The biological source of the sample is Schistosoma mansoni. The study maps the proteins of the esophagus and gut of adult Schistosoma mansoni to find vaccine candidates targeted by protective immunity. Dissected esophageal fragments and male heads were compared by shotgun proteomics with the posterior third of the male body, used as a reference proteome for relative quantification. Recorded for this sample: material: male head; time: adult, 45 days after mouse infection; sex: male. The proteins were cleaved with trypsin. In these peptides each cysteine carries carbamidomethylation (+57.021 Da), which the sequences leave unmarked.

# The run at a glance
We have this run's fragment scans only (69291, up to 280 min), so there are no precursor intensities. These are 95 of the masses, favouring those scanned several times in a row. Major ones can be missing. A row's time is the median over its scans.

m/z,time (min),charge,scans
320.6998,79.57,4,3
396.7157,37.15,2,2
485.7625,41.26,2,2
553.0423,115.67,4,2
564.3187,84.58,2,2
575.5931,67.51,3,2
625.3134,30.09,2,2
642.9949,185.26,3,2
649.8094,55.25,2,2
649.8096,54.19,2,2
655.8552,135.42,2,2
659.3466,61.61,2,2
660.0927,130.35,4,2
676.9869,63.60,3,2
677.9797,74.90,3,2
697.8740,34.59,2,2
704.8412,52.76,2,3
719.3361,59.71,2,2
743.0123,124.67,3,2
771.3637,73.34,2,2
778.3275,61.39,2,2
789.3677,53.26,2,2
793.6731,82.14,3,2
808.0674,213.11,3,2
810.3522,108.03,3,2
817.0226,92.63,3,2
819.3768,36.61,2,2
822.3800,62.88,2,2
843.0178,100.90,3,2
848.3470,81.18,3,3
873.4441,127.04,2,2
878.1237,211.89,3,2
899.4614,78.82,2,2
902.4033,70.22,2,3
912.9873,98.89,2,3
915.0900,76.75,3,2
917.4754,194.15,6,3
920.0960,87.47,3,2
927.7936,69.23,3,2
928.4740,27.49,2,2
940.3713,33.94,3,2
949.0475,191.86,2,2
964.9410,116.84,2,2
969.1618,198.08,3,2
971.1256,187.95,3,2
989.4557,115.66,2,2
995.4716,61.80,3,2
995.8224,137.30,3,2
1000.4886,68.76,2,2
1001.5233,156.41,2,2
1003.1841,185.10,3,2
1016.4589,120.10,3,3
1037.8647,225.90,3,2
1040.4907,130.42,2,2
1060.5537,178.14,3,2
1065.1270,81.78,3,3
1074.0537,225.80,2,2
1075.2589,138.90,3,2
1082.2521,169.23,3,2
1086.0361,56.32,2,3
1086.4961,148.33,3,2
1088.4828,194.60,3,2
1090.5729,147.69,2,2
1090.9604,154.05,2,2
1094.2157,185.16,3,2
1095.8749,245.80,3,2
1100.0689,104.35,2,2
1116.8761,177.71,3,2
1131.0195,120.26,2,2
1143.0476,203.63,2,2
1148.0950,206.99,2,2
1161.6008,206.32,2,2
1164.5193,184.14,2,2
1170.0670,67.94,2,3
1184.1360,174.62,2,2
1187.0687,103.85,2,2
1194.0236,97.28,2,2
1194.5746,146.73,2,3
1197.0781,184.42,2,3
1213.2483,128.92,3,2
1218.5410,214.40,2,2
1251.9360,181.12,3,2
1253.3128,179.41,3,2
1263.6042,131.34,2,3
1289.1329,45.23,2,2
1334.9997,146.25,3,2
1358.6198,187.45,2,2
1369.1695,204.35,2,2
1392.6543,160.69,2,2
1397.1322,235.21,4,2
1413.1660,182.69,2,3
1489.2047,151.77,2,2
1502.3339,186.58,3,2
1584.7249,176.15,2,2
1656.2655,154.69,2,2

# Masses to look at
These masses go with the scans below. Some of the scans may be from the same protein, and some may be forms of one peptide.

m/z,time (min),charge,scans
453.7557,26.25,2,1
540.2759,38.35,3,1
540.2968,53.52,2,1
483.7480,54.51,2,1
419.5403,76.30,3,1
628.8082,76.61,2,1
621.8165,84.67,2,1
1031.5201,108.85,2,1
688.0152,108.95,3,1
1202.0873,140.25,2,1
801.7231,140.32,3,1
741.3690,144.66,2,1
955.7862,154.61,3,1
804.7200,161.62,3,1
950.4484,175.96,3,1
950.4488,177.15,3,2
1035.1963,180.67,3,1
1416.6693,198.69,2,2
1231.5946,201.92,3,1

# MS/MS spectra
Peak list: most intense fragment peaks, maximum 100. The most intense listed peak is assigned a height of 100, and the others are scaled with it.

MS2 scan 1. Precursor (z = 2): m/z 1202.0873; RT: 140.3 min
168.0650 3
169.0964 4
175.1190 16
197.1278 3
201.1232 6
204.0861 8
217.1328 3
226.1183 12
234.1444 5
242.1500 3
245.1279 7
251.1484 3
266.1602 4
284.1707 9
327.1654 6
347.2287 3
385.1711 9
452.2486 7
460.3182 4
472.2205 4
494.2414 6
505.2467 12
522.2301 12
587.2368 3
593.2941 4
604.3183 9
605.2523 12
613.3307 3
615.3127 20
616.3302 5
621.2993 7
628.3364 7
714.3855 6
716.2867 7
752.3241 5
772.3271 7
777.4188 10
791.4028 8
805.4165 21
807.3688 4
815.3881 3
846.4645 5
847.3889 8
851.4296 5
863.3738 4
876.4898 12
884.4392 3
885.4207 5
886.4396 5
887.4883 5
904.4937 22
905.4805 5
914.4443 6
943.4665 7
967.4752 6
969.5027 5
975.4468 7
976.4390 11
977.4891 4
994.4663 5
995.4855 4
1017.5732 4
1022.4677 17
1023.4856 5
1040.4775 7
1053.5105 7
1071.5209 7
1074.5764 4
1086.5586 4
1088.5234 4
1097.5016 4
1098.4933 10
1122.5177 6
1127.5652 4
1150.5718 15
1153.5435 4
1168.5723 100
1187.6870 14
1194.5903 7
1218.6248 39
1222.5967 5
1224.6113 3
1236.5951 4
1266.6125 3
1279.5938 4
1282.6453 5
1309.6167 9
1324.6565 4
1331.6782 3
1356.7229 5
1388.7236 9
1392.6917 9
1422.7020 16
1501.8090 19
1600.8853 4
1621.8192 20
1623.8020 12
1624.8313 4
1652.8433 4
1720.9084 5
Peak labels:
y2 +HK 284.1707
y5 +SEL 613.3307
y7 +SW 886.4396
y8 +G 943.4665
y9 +Q 1071.5209
y10 +P 1168.5723
b2 +FP 245.1279
b7 752.3241
b10 +ELQ 1122.5177
y2-H2O 266.1602
y9-H2O 1053.5105
y10-H2O 1150.5718
y12-NH3 1392.6917
b9-H2O 976.4390
a2 217.1328
internal PAG 226.1183
internal PAGT 327.1654
internal PAGTYD 605.2523
Peptide: FPAGTYDELQIPQGSWSELHK (near certain)
Source protein: Deltameth_res domain-containing protein (A0A5K4F7I8)

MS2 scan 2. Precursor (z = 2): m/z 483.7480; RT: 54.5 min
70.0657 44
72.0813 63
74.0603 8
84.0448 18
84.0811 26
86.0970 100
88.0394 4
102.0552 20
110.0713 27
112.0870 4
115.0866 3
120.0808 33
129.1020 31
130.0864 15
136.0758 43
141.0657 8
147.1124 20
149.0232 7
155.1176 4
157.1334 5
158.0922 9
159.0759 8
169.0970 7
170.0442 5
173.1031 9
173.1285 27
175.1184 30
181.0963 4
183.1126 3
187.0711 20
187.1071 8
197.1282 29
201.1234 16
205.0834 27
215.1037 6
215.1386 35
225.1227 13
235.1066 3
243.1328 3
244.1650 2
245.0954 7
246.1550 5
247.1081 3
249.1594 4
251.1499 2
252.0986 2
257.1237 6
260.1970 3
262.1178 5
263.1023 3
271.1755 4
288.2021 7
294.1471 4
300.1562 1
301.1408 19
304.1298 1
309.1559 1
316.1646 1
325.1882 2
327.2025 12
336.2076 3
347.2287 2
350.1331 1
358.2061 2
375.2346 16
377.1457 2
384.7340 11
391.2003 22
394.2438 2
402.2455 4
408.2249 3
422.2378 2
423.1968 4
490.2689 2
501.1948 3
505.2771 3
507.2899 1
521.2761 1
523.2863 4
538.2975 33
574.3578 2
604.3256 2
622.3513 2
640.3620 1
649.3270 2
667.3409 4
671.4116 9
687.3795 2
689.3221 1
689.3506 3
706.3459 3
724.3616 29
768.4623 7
Peak labels:
y1 +R 175.1184
y2 +L 288.2021
y3 +S 375.2346
y4 +Y 538.2975
y5 +E 667.3409
y6 +G 724.3616
b2 +EL 243.1328
b3 +G 300.1562
y1-NH3 158.0922
y2-NH3 271.1755
y3-NH3 358.2061
y4-NH3 521.2761
y5-H2O 649.3270
y6-H2O 706.3459
b2-H2O 225.1227
a1 102.0552
a2 215.1386
internal GEY 350.1331
imm. E-H2O 84.0448
imm. L/I 86.0970
imm. R-NH3 112.0870
imm. Y 136.0758
Peptide: ELGEYSLR (near certain)
Source protein: Putative aldehyde dehydrogenase (G4VN20)

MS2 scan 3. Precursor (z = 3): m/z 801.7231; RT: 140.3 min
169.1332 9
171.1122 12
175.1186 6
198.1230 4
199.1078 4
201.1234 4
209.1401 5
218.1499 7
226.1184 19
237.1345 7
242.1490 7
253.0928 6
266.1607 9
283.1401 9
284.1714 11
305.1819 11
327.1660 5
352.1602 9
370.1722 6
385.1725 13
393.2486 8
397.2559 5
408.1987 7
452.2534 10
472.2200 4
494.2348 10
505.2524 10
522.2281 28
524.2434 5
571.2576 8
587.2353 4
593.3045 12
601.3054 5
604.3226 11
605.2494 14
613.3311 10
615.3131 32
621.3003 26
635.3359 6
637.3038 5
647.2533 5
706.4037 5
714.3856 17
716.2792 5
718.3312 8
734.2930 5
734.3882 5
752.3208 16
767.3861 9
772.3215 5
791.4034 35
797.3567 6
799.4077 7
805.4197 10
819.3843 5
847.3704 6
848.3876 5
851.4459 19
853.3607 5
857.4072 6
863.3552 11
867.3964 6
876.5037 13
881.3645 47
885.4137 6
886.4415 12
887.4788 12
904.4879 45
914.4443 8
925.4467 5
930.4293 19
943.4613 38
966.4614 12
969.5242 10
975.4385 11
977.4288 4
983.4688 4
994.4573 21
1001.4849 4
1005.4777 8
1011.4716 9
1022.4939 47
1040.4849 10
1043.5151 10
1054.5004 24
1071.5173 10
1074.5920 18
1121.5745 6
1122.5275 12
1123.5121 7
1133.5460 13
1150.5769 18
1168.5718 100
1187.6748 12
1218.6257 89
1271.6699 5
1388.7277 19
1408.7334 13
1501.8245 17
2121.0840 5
Same neutral mass as scan 1, at another charge and at about the same time. Recurring here: scan 1's b7, y2, y5, y7, y8, y9 and y10.
Peak labels:
y2 +HK 284.1714
y3 +L 397.2559
y5 +SE 613.3311
y6 +W 799.4077
y7 +S 886.4415
y8 +G 943.4613
y9 +Q 1071.5173
y10 +P 1168.5718
b6 637.3038
b7 +D 752.3208
b8 +E 881.3645
b9 +L 994.4573
y2-H2O 266.1607
y8-H2O 925.4467
y9-NH3 1054.5004
y10-H2O 1150.5769
b8-H2O 863.3552
a9 966.4614
internal PAG 226.1184
internal PQG 283.1401
internal PAGT 327.1660
internal PQGS 370.1722
Peptide: FPAGTYDELQIPQGSWSELHK (near certain)
Source protein: Deltameth_res domain-containing protein (A0A5K4F7I8)
Looks chimeric with: LGLPTADHVLGLPVGNHVYFSAK [z=3] - b2 171.1122, y2 218.1499, y3 305.1819, y4 452.2534, y5 615.3131, y6 714.3856, b8 805.4197, y7 851.4459, b9 904.4879, b11 1074.5920, y10 1121.5745, b12 1187.6748, y11 1218.6257, y13 1388.7277

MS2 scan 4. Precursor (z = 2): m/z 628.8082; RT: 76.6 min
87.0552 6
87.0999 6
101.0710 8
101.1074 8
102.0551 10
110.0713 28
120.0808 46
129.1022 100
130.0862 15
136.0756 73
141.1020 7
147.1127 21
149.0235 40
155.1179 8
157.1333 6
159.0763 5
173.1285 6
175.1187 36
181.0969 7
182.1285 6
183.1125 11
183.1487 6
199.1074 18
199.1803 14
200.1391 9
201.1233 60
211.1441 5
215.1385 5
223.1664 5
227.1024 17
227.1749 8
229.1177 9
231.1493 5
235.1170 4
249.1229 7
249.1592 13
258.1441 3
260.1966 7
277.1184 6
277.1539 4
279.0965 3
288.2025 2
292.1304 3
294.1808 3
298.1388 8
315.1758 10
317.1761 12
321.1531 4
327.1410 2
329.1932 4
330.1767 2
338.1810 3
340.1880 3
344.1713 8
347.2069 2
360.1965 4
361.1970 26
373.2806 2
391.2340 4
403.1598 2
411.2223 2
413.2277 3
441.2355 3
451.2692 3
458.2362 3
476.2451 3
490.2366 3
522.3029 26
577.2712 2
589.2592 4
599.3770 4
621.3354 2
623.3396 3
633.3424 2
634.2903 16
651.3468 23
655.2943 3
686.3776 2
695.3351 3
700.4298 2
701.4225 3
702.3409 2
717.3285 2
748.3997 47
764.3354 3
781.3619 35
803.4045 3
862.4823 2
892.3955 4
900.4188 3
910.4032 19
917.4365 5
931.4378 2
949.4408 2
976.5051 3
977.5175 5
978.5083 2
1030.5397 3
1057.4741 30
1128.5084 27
Peak labels:
y1 +R 175.1187
y2 +W 361.1970
y3 +E 490.2366
y4 +S 577.2712
y5 +G 634.2903
y6 +F 781.3619
y7 +E 910.4032
y8 +F 1057.4741
y9 +A 1128.5084
b2 +KA 200.1391
b3 +F 347.2069
b4 +E 476.2451
y2-NH3 344.1713
y6-NH3 764.3354
y7-H2O 892.3955
b2-H2O 182.1285
b2-NH3 183.1125
b3-H2O 329.1932
b3-NH3 330.1767
b4-H2O 458.2362
a1 101.1074
internal FGS 292.1304
internal SEW 403.1598
imm. E 102.0551
imm. F 120.0808
Peptide: KAFEFGSEWR (near certain)
Source protein: Putative aldehyde dehydrogenase (G4VN20)

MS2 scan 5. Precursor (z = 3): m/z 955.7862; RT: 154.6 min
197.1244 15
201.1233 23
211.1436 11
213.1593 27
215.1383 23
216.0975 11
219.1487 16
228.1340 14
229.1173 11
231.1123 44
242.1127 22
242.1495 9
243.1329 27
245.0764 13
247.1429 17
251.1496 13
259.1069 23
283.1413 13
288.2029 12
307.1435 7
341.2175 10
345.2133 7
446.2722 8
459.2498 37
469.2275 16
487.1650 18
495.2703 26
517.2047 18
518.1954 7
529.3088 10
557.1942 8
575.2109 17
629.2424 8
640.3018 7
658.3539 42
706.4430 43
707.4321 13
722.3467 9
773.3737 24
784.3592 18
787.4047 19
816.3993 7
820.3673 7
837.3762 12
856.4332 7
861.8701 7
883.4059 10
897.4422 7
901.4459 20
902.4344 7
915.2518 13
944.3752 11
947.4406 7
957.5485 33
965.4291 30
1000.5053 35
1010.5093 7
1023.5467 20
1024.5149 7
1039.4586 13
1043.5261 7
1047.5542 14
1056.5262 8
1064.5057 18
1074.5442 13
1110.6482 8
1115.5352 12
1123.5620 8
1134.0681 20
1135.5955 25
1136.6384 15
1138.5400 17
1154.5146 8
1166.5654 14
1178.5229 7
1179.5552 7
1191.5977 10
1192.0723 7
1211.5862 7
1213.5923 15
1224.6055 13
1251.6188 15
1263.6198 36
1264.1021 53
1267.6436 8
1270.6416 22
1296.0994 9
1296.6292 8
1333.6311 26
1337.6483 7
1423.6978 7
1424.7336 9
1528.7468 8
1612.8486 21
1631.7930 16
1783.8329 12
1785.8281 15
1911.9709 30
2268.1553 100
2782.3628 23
Peak labels:
y4 446.2722
y6 +EM[Oxidation] 722.3467
y7 +D 837.3762
y8 +Q 965.4291
y9 +V 1064.5057
b16++ 901.4459
y5-CH4SO 529.3088
y6-CH4SO 658.3539
y7-CH4SO 773.3737
y8-H2O 947.4406
y9-CH4SO 1000.5053
y10-CH4SO 1115.5352
y12-CH4SO 1333.6311
b2-NH3 259.1069
b5-H2O 517.2047
b5-NH3 518.1954
b6-NH3 575.2109
b10-NH3 1154.5146
b16-H2O 1783.8329
Peptide: QFGSDGYFIRPTVFADVQDEM[Oxidation]SIAR (toss-up)
Source protein: Putative aldehyde dehydrogenase (G4VN20), if the peptide is right

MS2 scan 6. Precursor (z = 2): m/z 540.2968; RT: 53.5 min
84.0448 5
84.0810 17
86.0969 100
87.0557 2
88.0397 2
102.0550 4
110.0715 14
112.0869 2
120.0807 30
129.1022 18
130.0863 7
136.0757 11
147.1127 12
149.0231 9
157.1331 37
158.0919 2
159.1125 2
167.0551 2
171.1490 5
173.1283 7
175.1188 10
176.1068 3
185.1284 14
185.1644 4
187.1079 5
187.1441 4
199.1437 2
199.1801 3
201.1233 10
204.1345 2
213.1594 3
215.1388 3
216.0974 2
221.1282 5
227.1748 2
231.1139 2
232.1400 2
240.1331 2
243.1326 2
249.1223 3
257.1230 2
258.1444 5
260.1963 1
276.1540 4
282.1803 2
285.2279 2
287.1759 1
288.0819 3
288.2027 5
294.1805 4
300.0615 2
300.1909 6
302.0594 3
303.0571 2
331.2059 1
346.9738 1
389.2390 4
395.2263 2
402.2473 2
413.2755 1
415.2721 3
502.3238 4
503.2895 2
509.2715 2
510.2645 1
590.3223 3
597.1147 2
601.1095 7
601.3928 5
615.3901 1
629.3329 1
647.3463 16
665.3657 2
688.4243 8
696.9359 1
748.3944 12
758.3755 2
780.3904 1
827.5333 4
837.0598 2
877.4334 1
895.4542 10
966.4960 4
Peak labels:
y1 +R 175.1188
y2 +G 232.1400
y3 +V 331.2059
y4 +A 402.2473
y5 +T 503.2895
y6 +S 590.3223
y7 +G 647.3463
y8 +T 748.3944
y9 +F 895.4542
y10 +A 966.4960
b2 +IA 185.1284
y1-NH3 158.0919
y7-H2O 629.3329
a2 157.1331
internal FT-CO 221.1282
internal FT-H2O 231.1139
internal FT 249.1223
imm. L/I 86.0969
imm. R-NH3 112.0869
imm. F 120.0807
Peptide: IAFTGSTAVGR (near certain)
Source protein: Putative aldehyde dehydrogenase (G4VN20)

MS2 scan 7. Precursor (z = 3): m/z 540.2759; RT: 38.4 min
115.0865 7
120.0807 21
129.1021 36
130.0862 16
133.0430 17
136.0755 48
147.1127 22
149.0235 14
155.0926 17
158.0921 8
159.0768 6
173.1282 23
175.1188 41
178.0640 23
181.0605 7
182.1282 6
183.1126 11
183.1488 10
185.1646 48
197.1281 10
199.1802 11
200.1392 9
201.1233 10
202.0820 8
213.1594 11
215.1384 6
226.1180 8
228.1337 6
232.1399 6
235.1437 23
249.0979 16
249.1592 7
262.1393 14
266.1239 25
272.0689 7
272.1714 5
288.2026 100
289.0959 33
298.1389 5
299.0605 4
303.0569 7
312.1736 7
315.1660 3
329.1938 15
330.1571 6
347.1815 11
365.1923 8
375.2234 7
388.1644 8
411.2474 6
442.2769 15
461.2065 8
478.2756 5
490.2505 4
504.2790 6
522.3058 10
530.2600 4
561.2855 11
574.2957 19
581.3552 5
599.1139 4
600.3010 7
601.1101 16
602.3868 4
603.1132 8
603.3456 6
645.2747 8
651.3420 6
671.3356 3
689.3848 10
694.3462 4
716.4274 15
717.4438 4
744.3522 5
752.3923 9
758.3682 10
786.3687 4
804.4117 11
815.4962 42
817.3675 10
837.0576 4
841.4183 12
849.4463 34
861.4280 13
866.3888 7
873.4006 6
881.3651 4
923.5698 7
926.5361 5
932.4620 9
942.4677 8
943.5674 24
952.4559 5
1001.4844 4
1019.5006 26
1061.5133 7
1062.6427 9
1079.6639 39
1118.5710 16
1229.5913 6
Peak labels:
y1 +K 147.1127
y2 +D 262.1393
y3 +I 375.2234
y4 +D 490.2505
y5 +A 561.2855
y6 +K 689.3848
y7 +D 804.4117
y8 +G 861.4280
y9 +A 932.4620
y10 +S 1019.5006
y11 +V 1118.5710
b2 +VI 213.1594
y1-H2O 129.1021
y1-NH3 130.0862
y10-H2O 1001.4844
y12-NH3 1229.5913
a2 185.1646
imm. C(cam) 133.0430
Peptide: VICQVSAGDKADIDK (near certain)
Source protein: Putative aldehyde dehydrogenase (G4VN20)
Looks chimeric with: HQVLVTDIR [z=2] - y1 175.1188, b2 266.1239, y2 288.2026, b3 365.1923, b4 478.2756, y4 504.2790, y5 603.3456, y6 716.4274, y7 815.4962

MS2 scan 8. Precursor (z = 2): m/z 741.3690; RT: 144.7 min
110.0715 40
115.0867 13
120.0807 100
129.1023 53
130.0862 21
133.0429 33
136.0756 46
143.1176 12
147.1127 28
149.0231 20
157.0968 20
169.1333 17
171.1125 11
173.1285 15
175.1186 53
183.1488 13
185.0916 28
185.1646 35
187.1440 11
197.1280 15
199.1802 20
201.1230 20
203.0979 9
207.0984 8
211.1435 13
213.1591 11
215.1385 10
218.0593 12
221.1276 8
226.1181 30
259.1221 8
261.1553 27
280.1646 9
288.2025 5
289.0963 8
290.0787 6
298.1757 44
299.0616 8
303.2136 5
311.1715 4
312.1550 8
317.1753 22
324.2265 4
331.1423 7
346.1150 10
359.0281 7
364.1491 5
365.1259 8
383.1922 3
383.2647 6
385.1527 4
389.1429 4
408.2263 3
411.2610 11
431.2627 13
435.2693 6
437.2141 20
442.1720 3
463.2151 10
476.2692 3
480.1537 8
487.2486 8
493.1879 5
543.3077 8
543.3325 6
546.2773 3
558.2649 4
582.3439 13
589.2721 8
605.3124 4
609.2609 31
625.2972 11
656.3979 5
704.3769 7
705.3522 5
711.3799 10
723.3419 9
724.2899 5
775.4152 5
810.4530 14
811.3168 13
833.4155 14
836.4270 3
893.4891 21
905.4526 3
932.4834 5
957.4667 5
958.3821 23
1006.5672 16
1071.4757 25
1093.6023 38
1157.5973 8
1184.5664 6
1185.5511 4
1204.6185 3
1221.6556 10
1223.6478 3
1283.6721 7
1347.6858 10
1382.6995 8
Peak labels:
y1 +R 175.1186
y3 +FD 437.2141
y5 +GD 609.2609
y6 +D 724.2899
y7 +S 811.3168
y8 +F 958.3821
y9 +I 1071.4757
y10 +I 1184.5664
b2 +SP 185.0916
b3 +L 298.1757
b4 +I 411.2610
b3-H2O 280.1646
a2 157.0968
a4 383.2647
internal PLI 324.2265
internal IFSD 463.2151
imm. F 120.0807
Peptide: SPLIIFSDGDFDR (near certain)
Source protein: Putative aldehyde dehydrogenase (G4VN20)
Looks chimeric with: VPQSLM[Oxidation]VEFFIR [z=2] - b2 197.1280, y2 288.2025, y3 435.2693, y5 711.3799, y6 810.4530, y9 1157.5973

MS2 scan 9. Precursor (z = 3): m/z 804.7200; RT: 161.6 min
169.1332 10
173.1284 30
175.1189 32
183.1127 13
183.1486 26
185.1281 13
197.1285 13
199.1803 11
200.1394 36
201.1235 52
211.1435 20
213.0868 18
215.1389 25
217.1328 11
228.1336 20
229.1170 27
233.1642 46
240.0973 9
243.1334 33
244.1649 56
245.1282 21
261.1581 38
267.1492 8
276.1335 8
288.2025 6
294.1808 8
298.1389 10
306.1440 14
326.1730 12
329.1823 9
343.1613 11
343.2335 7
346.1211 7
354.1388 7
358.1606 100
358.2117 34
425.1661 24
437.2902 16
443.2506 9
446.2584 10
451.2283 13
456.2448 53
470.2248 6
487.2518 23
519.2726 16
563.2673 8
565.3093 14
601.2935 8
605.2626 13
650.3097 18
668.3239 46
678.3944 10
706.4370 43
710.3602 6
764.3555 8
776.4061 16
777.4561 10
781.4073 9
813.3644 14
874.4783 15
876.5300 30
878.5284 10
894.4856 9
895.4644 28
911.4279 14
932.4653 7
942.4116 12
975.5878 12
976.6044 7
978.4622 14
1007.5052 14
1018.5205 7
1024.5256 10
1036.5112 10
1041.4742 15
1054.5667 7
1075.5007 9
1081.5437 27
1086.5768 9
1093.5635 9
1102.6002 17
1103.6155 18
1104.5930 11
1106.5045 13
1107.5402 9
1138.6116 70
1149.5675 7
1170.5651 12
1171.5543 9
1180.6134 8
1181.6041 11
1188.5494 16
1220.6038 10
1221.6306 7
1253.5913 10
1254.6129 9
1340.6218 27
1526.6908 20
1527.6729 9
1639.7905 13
Peak labels:
y5 563.2673
y6 +S 650.3097
y7 +Y 813.3644
y8 +E 942.4116
y9 +V 1041.4742
y10 +F 1188.5494
b2 +IF 261.1581
y2-H2O 200.1394
y2-NH3 201.1235
y3-H2O 329.1823
a2 233.1642
Peptide: IFVEESIYDKFVEYSSEEAK (very likely)
Source protein: Putative aldehyde dehydrogenase (G4VN20)

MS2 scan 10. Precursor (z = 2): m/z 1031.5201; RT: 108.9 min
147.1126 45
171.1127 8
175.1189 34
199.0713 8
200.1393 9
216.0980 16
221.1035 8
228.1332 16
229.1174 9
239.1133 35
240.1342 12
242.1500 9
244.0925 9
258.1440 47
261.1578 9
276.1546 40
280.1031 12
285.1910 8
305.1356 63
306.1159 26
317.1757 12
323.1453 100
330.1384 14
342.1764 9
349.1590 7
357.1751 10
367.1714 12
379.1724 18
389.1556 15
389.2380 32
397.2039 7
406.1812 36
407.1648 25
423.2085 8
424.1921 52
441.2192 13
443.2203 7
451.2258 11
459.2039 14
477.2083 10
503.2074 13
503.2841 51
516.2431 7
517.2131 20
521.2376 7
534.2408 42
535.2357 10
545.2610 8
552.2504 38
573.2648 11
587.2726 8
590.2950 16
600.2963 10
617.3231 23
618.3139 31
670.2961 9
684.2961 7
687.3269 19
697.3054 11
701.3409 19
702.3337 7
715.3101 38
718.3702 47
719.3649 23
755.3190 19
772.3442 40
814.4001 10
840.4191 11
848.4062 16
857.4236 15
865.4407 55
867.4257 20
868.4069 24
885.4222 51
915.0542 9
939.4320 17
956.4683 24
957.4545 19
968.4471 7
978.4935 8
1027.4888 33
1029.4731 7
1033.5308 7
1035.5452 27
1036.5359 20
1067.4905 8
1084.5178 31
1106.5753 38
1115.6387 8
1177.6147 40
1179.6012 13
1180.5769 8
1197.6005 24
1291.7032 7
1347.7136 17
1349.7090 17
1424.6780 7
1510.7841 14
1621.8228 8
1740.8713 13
Peak labels:
y1 +K 147.1126
y2 +E 276.1546
y3 +L 389.2380
y4 +N 503.2841
y5 +N 617.3231
y6 +T 718.3702
y7 +F 865.4407
y9 +GI 1035.5452
y10 +A 1106.5753
y11 +A 1177.6147
y13 +GL 1347.7136
y14 +Y 1510.7841
b3 +ANH 323.1453
b4 +T 424.1921
b5 +Q 552.2504
b6 +Y 715.3101
b7 +G 772.3442
b8 +L 885.4222
b9 +A 956.4683
b10 +A 1027.4888
b11 +G 1084.5178
b12 +I 1197.6005
y2-H2O 258.1440
y5-NH3 600.2963
y6-NH3 701.3409
y7-NH3 848.4062
y15-NH3 1621.8228
b3-H2O 305.1356
b3-NH3 306.1159
b4-H2O 406.1812
b4-NH3 407.1648
b5-H2O 534.2408
b6-H2O 697.3054
b7-NH3 755.3190
b9-NH3 939.4320
b11-NH3 1067.4905
b12-H2O 1179.6012
b12-NH3 1180.5769
b12-H2O++ 590.2950
a8 857.4236
internal GL 171.1127
internal NL-CO 200.1393
internal TN 216.0980
internal HT-H2O 221.1035
internal NL 228.1332
internal HT 239.1133
internal GLA 242.1500
internal IF 261.1578
internal TNN 330.1384
internal NNL 342.1764
internal HTQ-H2O 349.1590
internal NLE 357.1751
internal HTQ 367.1714
internal TNNL 443.2203
internal FTNN 477.2083
Peptide: ANHTQYGLAAGIFTNNLEK (near certain)
Source protein: Putative aldehyde dehydrogenase (G4VN20)

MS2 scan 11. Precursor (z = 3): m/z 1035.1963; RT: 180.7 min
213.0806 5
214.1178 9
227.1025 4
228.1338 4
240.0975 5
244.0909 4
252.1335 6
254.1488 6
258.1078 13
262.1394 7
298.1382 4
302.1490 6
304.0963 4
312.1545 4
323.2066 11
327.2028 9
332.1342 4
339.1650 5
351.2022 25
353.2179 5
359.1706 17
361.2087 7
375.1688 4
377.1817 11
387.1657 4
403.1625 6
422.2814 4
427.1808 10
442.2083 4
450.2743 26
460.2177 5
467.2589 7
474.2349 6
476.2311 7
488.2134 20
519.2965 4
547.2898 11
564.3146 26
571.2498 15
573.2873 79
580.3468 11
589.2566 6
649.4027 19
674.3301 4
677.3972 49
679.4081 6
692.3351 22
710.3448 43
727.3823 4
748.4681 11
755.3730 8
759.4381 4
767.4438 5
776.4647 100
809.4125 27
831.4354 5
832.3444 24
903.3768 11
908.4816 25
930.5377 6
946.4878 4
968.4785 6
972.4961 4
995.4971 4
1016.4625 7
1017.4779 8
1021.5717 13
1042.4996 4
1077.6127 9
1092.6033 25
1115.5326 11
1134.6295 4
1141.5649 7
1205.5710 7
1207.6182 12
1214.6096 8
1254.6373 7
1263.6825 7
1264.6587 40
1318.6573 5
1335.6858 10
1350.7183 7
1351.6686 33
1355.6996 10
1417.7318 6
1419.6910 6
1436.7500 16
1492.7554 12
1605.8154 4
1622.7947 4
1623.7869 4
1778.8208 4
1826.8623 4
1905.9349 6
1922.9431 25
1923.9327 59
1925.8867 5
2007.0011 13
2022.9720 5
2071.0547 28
Peak labels:
y2 +DK 262.1394
y3 +V 361.2087
y4 +D 476.2311
y5 +P 573.2873
y6 +H 710.3448
y7 +V 809.4125
y8 +V 908.4816
y9 +L 1021.5717
y10 +A 1092.6033
y11 +D 1207.6182
y12 +G 1264.6587
y13 +A 1335.6858
y14 +T 1436.7500
y16 +GE 1622.7947
y18 +GF 1826.8623
y19 +P 1923.9327
b3 +EAG 258.1078
b8 755.3730
b10 +VN 968.4785
y6-H2O 692.3351
y13-NH3 1318.6573
y14-NH3 1419.6910
y19-H2O 1905.9349
b3-H2O 240.0975
b4-H2O 387.1657
internal AGD 244.0909
internal PPG 252.1335
internal PGV 254.1488
internal GFP 302.1490
internal PDV 312.1545
internal VNI 327.2028
internal PPGV 351.2022
internal PGVV 353.2179
internal PGFG 359.1706
internal PDVD 427.1808
internal PGVVN 467.2589
internal PGFGE 488.2134
internal PPGVVN 564.3146
internal PGVVNI 580.3468
internal PGFGET 589.2566
y16 isotope 1623.7869
Peptide: EAGFPPGVVNIVPGFGETAGDALVVHPDVDK (near certain)
Source protein: Putative aldehyde dehydrogenase (G4VN20)

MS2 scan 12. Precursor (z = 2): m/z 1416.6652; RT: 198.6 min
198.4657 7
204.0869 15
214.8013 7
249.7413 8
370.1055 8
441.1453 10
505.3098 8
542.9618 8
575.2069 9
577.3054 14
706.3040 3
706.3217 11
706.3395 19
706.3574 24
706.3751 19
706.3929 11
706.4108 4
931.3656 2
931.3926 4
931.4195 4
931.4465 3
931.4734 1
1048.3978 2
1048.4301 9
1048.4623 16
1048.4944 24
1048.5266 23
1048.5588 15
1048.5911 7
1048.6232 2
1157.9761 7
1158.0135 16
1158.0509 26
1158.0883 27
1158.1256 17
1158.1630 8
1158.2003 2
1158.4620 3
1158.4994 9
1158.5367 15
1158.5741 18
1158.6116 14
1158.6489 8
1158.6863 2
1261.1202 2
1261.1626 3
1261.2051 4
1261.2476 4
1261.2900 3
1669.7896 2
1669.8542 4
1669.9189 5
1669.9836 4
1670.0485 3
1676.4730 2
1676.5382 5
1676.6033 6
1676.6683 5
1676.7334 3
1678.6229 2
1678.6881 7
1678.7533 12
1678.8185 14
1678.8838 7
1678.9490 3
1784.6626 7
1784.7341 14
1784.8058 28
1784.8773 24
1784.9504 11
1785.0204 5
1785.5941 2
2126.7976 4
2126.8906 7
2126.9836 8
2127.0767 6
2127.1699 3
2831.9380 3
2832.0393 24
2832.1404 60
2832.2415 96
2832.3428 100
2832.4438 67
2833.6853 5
Peak labels:
y5 577.3054
y6 +E 706.3574
y9 +VQD 1048.4944
y15 1678.8185
y20++ 1158.0883
b6 575.2069
b15 1669.7896
b16 +D 1784.8058
b19 +VQD 2126.9836
y8-H2O 931.4195
Peptide: [Gln->pyro-Glu]-QFGSDGYFIRPTVFADVQDEMSIAR (very likely)
Source protein: Putative aldehyde dehydrogenase (G4VN20)

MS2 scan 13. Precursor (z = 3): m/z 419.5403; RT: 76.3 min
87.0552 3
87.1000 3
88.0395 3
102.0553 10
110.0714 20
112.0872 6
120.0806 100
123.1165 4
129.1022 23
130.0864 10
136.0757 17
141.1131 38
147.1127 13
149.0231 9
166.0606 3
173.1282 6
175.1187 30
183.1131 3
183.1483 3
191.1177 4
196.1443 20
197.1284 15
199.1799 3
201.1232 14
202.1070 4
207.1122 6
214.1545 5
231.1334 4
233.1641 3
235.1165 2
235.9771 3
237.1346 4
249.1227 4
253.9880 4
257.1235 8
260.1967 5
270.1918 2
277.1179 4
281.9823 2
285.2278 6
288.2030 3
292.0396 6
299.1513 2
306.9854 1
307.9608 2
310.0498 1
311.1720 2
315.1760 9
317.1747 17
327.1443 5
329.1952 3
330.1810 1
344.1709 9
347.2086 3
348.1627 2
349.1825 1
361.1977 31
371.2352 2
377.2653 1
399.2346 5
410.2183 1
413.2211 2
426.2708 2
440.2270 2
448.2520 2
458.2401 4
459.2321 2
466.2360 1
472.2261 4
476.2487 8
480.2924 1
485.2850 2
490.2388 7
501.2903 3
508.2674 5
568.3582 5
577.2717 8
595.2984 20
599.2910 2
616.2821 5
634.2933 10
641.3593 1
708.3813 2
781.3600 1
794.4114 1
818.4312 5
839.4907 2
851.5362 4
The same neutral mass as scan 4, at another charge and at about the same time. Shared peaks include that scan's b3, b4, y1, y2, y3, y4, y5 and y6.
Peak labels:
y1 +R 175.1187
y2 +W 361.1977
y3 +E 490.2388
y4 +S 577.2717
y5 +G 634.2933
y6 +F 781.3600
b3 +KAF 347.2086
b4 +E 476.2487
y2-NH3 344.1709
y3-H2O 472.2261
y5-H2O 616.2821
b2-NH3 183.1131
b3-H2O 329.1952
b3-NH3 330.1810
b4-H2O 458.2401
a4 448.2520
imm. E 102.0553
imm. R-NH3 112.0872
imm. F 120.0806
Peptide: KAFEFGSEWR (near certain)
Source protein: Putative aldehyde dehydrogenase (G4VN20)

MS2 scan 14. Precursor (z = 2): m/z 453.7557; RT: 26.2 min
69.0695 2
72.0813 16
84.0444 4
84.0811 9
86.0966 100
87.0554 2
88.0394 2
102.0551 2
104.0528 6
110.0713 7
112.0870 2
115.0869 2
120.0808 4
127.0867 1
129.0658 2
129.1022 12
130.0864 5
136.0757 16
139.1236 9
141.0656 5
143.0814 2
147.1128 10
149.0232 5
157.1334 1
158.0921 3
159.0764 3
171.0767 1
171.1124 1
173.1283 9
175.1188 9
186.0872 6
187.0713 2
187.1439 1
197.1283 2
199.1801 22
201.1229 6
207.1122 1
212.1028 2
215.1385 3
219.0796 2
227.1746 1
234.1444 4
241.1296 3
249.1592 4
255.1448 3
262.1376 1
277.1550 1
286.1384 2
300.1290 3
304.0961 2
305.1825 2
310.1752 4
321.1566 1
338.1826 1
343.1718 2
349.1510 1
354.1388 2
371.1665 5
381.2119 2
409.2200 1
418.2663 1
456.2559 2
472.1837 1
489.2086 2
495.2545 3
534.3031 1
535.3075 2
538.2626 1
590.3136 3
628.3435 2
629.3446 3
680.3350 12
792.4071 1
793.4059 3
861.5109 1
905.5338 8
Peak labels:
y1 +K 147.1128
y2 +Y 310.1752
y3 +A 381.2119
y4 +N 495.2545
y6 +GQ 680.3350
b2 +LI 227.1746
y1-H2O 129.1022
y1-NH3 130.0864
a2 199.1801
internal GQ-CO 158.0921
internal IG 171.1124
internal GQ 186.0872
internal GQN 300.1290
internal NAY 349.1510
internal GQNA 371.1665
imm. Q-NH3 84.0444
imm. K-NH3 84.0811
imm. L/I 86.0966
imm. N 87.0554
imm. Y 136.0757
Peptide: LIGQNAYK (near certain)
Source protein: Putative aldehyde dehydrogenase (G4VN20)

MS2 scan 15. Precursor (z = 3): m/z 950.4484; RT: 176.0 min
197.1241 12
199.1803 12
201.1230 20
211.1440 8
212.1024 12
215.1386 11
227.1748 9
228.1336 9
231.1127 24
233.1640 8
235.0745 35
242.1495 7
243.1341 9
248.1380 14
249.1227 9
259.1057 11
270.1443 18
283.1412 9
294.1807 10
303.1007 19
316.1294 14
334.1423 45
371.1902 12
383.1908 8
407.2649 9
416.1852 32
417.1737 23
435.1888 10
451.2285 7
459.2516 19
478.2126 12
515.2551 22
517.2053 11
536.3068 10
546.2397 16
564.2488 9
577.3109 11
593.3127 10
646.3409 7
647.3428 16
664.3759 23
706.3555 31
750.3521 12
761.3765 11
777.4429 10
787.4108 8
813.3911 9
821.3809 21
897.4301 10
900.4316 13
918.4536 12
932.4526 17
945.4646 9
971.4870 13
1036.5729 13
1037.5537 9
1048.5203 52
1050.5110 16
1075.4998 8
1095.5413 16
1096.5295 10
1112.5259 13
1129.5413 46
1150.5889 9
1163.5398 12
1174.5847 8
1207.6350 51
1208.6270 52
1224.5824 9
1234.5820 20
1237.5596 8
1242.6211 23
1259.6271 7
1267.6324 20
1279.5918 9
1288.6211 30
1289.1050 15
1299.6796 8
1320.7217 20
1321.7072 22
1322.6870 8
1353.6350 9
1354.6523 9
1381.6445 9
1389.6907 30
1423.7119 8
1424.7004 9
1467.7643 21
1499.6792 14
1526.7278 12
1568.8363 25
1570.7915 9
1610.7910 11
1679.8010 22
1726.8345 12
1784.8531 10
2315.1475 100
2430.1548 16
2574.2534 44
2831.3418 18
Peak labels:
y5 577.3109
y6 +E 706.3555
y7 +D 821.3809
y9 +VQ 1048.5203
y10 +D 1163.5398
y11 +A 1234.5820
y12 +F 1381.6445
y20 2315.1475
y21 +D 2430.1548
y23 +GS 2574.2534
b2-NH3 259.1057
b3-NH3 316.1294
b5-H2O 517.2053
b16-NH3 1784.8531
b22-NH3++ 1237.5596
a2 248.1380
internal FAD 334.1423
Peptide: QFGSDGYFIRPTVFADVQDEMSIAR (very likely)
Source protein: Putative aldehyde dehydrogenase (G4VN20)

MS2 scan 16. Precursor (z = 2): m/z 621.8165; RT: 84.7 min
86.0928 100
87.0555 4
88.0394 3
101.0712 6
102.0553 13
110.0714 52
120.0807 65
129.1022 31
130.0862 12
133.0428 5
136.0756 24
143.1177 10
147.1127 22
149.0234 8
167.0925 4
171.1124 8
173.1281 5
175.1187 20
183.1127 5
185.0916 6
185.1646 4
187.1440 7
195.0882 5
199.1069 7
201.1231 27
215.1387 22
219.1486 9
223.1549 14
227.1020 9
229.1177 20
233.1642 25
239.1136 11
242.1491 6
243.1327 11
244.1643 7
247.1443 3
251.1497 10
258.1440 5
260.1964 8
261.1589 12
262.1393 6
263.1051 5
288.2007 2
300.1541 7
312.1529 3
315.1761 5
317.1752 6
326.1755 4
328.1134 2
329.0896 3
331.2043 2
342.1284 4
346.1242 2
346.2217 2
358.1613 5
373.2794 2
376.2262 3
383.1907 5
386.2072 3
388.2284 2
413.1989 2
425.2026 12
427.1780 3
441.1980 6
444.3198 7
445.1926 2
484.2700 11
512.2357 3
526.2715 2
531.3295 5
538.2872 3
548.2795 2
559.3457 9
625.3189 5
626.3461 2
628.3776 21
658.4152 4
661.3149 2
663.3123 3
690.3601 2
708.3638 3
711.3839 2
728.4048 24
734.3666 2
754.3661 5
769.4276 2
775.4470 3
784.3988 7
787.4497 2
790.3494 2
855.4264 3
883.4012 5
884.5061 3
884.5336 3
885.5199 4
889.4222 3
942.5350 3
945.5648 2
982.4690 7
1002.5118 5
Peak labels:
y1 +K 147.1127
y2 +D 262.1393
y3 +Y 425.2026
y4 +I 538.2872
y5 +S 625.3189
y6 +E 754.3661
y7 +E 883.4012
y8 +V 982.4690
b2 +IF 261.1589
y1-H2O 129.1022
y1-NH3 130.0862
a2 233.1642
internal EES-H2O 328.1134
internal EES 346.1242
internal VEES 445.1926
imm. D 88.0394
imm. E 102.0553
imm. F 120.0807
imm. Y 136.0756
Peptide: IFVEESIYDK (near certain)
Source protein: Putative aldehyde dehydrogenase (G4VN20)
Looks chimeric with: LEDPEVDAILK [z=2] - b2 243.1327, y2 260.1964, b3 358.1613, y3 373.2794, y4 444.3198, y5 559.3457, y6 658.4152, y7 787.4497, y8 884.5061

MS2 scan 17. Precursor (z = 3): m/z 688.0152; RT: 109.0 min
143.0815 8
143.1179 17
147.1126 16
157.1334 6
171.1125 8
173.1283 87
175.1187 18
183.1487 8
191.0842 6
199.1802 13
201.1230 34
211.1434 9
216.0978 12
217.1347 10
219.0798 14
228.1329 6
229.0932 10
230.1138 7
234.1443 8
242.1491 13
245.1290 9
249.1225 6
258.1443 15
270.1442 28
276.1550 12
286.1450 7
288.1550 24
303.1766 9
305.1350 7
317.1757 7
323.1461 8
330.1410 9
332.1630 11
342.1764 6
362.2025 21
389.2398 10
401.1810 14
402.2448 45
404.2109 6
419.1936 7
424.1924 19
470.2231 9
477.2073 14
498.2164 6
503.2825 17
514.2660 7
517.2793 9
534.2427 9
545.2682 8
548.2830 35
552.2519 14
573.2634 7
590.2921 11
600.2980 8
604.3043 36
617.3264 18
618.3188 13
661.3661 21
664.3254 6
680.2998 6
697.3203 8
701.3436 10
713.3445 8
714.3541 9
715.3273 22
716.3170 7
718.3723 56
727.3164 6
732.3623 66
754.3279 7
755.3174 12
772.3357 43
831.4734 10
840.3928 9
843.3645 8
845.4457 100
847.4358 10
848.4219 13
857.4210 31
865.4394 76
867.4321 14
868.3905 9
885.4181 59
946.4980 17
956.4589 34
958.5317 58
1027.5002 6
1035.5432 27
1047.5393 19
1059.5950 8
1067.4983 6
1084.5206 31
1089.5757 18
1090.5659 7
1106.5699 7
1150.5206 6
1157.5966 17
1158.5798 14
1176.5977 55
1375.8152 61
The same neutral mass as scan 10, at another charge and at about the same time. The peaks in common include that scan's y1, y2, y3, y4, y5, y6, y7 and y9.
Peak labels:
y1 +K 147.1126
y2 +E 276.1550
y3 +L 389.2398
y4 +N 503.2825
y5 +N 617.3264
y6 +T 718.3723
y7 +F 865.4394
y9 +GI 1035.5432
b3 +ANH 323.1461
b4 +T 424.1924
b5 +Q 552.2519
b7 +YG 772.3357
b8 +L 885.4181
b9 +A 956.4589
b10 +A 1027.5002
b11 +G 1084.5206
y2-H2O 258.1443
y5-NH3 600.2980
y6-NH3 701.3436
y7-H2O 847.4358
y7-NH3 848.4219
b3-H2O 305.1350
b5-H2O 534.2427
b7-H2O 754.3279
b7-NH3 755.3174
b8-NH3 868.3905
b9-NH3++ 470.2231
b11-NH3 1067.4983
b12-H2O++ 590.2921
b13-NH3++ 664.3254
b14-H2O++ 714.3541
a8 857.4210
internal GLA 242.1491
internal TNN 330.1410
internal NNL 342.1764
internal FTNN 477.2073
Peptide: ANHTQYGLAAGIFTNNLEK (near certain)
Source protein: Putative aldehyde dehydrogenase (G4VN20)
Looks chimeric with: SLSMLLQSDVGAR [z=2] - y1 175.1187, b2 201.1230, b3 288.1550, y3 303.1766, y4 402.2448, b4 419.1936, y6 604.3043, y7 732.3623, y8 845.4457, y9 958.5317, y10 1089.5757, y11 1176.5977

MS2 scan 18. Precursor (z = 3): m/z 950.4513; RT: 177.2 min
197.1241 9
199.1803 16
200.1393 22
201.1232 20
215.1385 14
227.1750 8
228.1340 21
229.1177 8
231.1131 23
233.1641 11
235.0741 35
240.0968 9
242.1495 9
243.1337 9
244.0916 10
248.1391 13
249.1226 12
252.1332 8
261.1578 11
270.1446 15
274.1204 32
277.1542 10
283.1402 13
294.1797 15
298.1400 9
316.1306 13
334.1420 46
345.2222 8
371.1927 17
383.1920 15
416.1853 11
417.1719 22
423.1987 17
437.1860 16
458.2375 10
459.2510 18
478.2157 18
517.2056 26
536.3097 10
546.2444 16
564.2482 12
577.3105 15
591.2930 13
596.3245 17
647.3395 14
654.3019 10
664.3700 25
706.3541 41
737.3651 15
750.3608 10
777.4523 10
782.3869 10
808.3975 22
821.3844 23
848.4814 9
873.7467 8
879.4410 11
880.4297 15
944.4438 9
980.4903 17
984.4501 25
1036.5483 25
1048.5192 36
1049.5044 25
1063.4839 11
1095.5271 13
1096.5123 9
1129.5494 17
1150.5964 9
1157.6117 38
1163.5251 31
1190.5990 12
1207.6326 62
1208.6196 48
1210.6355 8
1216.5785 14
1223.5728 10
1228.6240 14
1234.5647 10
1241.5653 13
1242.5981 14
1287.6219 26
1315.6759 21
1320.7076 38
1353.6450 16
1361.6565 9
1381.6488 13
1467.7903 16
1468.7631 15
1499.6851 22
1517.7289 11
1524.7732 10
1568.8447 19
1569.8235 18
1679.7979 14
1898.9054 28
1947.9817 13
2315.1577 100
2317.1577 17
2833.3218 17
Same precursor as scan 15. The peaks in common include that scan's y5, y6, y7, y9, y10, y11, y12 and y20.
Peak labels:
y5 577.3105
y6 +E 706.3541
y7 +D 821.3844
y9 +VQ 1048.5192
y10 +D 1163.5251
y11 +A 1234.5647
y12 +F 1381.6488
y17 1947.9817
y19++ +YF 1129.5494
y20 +G 2315.1577
y23++ +GSD 1287.6219
b14++ 808.3975
y11-H2O 1216.5785
y14-H2O++ 782.3869
b3-NH3 316.1306
b5-H2O 517.2056
b19-H2O++ 1063.4839
a2 248.1391
p-H2O+++ 944.4438
internal FAD 334.1420
Peptide: QFGSDGYFIRPTVFADVQDEMSIAR (very likely)
Source protein: Putative aldehyde dehydrogenase (G4VN20)

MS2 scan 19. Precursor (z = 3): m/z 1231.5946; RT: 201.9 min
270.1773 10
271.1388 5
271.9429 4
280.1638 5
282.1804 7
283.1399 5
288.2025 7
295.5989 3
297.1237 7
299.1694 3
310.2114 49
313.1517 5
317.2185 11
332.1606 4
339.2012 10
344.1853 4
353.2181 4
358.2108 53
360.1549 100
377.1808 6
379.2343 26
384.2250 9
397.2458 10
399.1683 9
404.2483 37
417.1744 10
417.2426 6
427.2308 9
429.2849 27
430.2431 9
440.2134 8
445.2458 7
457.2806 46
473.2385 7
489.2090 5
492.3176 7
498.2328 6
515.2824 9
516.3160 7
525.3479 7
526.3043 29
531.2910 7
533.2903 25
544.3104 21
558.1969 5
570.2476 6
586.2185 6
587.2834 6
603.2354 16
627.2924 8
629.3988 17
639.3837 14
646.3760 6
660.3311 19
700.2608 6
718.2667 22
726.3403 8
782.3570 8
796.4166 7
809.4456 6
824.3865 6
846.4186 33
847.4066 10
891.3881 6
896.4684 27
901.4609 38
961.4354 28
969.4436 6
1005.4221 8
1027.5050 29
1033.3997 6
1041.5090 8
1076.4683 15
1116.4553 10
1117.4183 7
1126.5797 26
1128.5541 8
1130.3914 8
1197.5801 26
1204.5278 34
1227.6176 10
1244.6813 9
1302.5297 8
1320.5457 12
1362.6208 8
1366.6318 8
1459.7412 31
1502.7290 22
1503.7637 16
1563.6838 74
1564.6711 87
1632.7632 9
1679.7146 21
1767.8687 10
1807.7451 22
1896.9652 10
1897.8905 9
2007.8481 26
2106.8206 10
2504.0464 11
Peak labels:
y3 +GIK 317.2185
y4 +S 404.2483
y5 +E 533.2903
y6 +I 646.3760
y7 +Y 809.4456
y8 +S 896.4684
y9 +M 1027.5050
y10 +V 1126.5797
y11 +T 1227.6176
y13 +FQ 1502.7290
y15 +HQ 1767.8687
b3 +IVG 270.1773
b4 +N 384.2250
y5-H2O 515.2824
b7-NH3 726.3403
Peptide: IVGNPFDLNTTQGPQVDEHQFQTVMSYIESGIK (very likely)
Source protein: Putative aldehyde dehydrogenase (G4VN20)

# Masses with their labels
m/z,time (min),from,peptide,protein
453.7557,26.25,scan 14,LIGQNAYK,Putative aldehyde dehydrogenase (G4VN20)
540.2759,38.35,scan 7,VICQVSAGDKADIDK,Putative aldehyde dehydrogenase (G4VN20)
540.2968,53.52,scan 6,IAFTGSTAVGR,Putative aldehyde dehydrogenase (G4VN20)
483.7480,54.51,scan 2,ELGEYSLR,Putative aldehyde dehydrogenase (G4VN20)
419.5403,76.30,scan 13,KAFEFGSEWR,Putative aldehyde dehydrogenase (G4VN20)
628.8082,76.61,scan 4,KAFEFGSEWR,Putative aldehyde dehydrogenase (G4VN20)
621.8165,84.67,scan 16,IFVEESIYDK,Putative aldehyde dehydrogenase (G4VN20)
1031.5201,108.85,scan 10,ANHTQYGLAAGIFTNNLEK,Putative aldehyde dehydrogenase (G4VN20)
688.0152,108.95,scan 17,ANHTQYGLAAGIFTNNLEK,Putative aldehyde dehydrogenase (G4VN20)
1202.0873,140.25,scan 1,FPAGTYDELQIPQGSWSELHK,Deltameth_res domain-containing protein (A0A5K4F7I8)
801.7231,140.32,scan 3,FPAGTYDELQIPQGSWSELHK,Deltameth_res domain-containing protein (A0A5K4F7I8)
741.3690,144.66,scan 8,SPLIIFSDGDFDR,Putative aldehyde dehydrogenase (G4VN20)
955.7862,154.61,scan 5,QFGSDGYFIRPTVFADVQDEM[Oxidation]SIAR (uncertain),"Putative aldehyde dehydrogenase (G4VN20), if the peptide is right"
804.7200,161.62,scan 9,IFVEESIYDKFVEYSSEEAK,Putative aldehyde dehydrogenase (G4VN20)
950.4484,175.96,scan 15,QFGSDGYFIRPTVFADVQDEMSIAR,Putative aldehyde dehydrogenase (G4VN20)
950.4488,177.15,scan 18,QFGSDGYFIRPTVFADVQDEMSIAR,Putative aldehyde dehydrogenase (G4VN20)
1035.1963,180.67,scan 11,EAGFPPGVVNIVPGFGETAGDALVVHPDVDK,Putative aldehyde dehydrogenase (G4VN20)
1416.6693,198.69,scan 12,[Gln->pyro-Glu]-QFGSDGYFIRPTVFADVQDEMSIAR,Putative aldehyde dehydrogenase (G4VN20)
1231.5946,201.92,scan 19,IVGNPFDLNTTQGPQVDEHQFQTVMSYIESGIK,Putative aldehyde dehydrogenase (G4VN20)

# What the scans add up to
- Scans 2, 4, 6, 7, 8, 9, 10, 11, 12, 13, 14, 15, 16, 17, 18 and 19: 12 peptides of Putative aldehyde dehydrogenase (G4VN20). These scans cover residues 66-80, 87-96, 229-278, 292-304, 327-346, 349-381, 392-416, 439-457 and 495-502 of its 519 residues. Scan 5 may belong here too.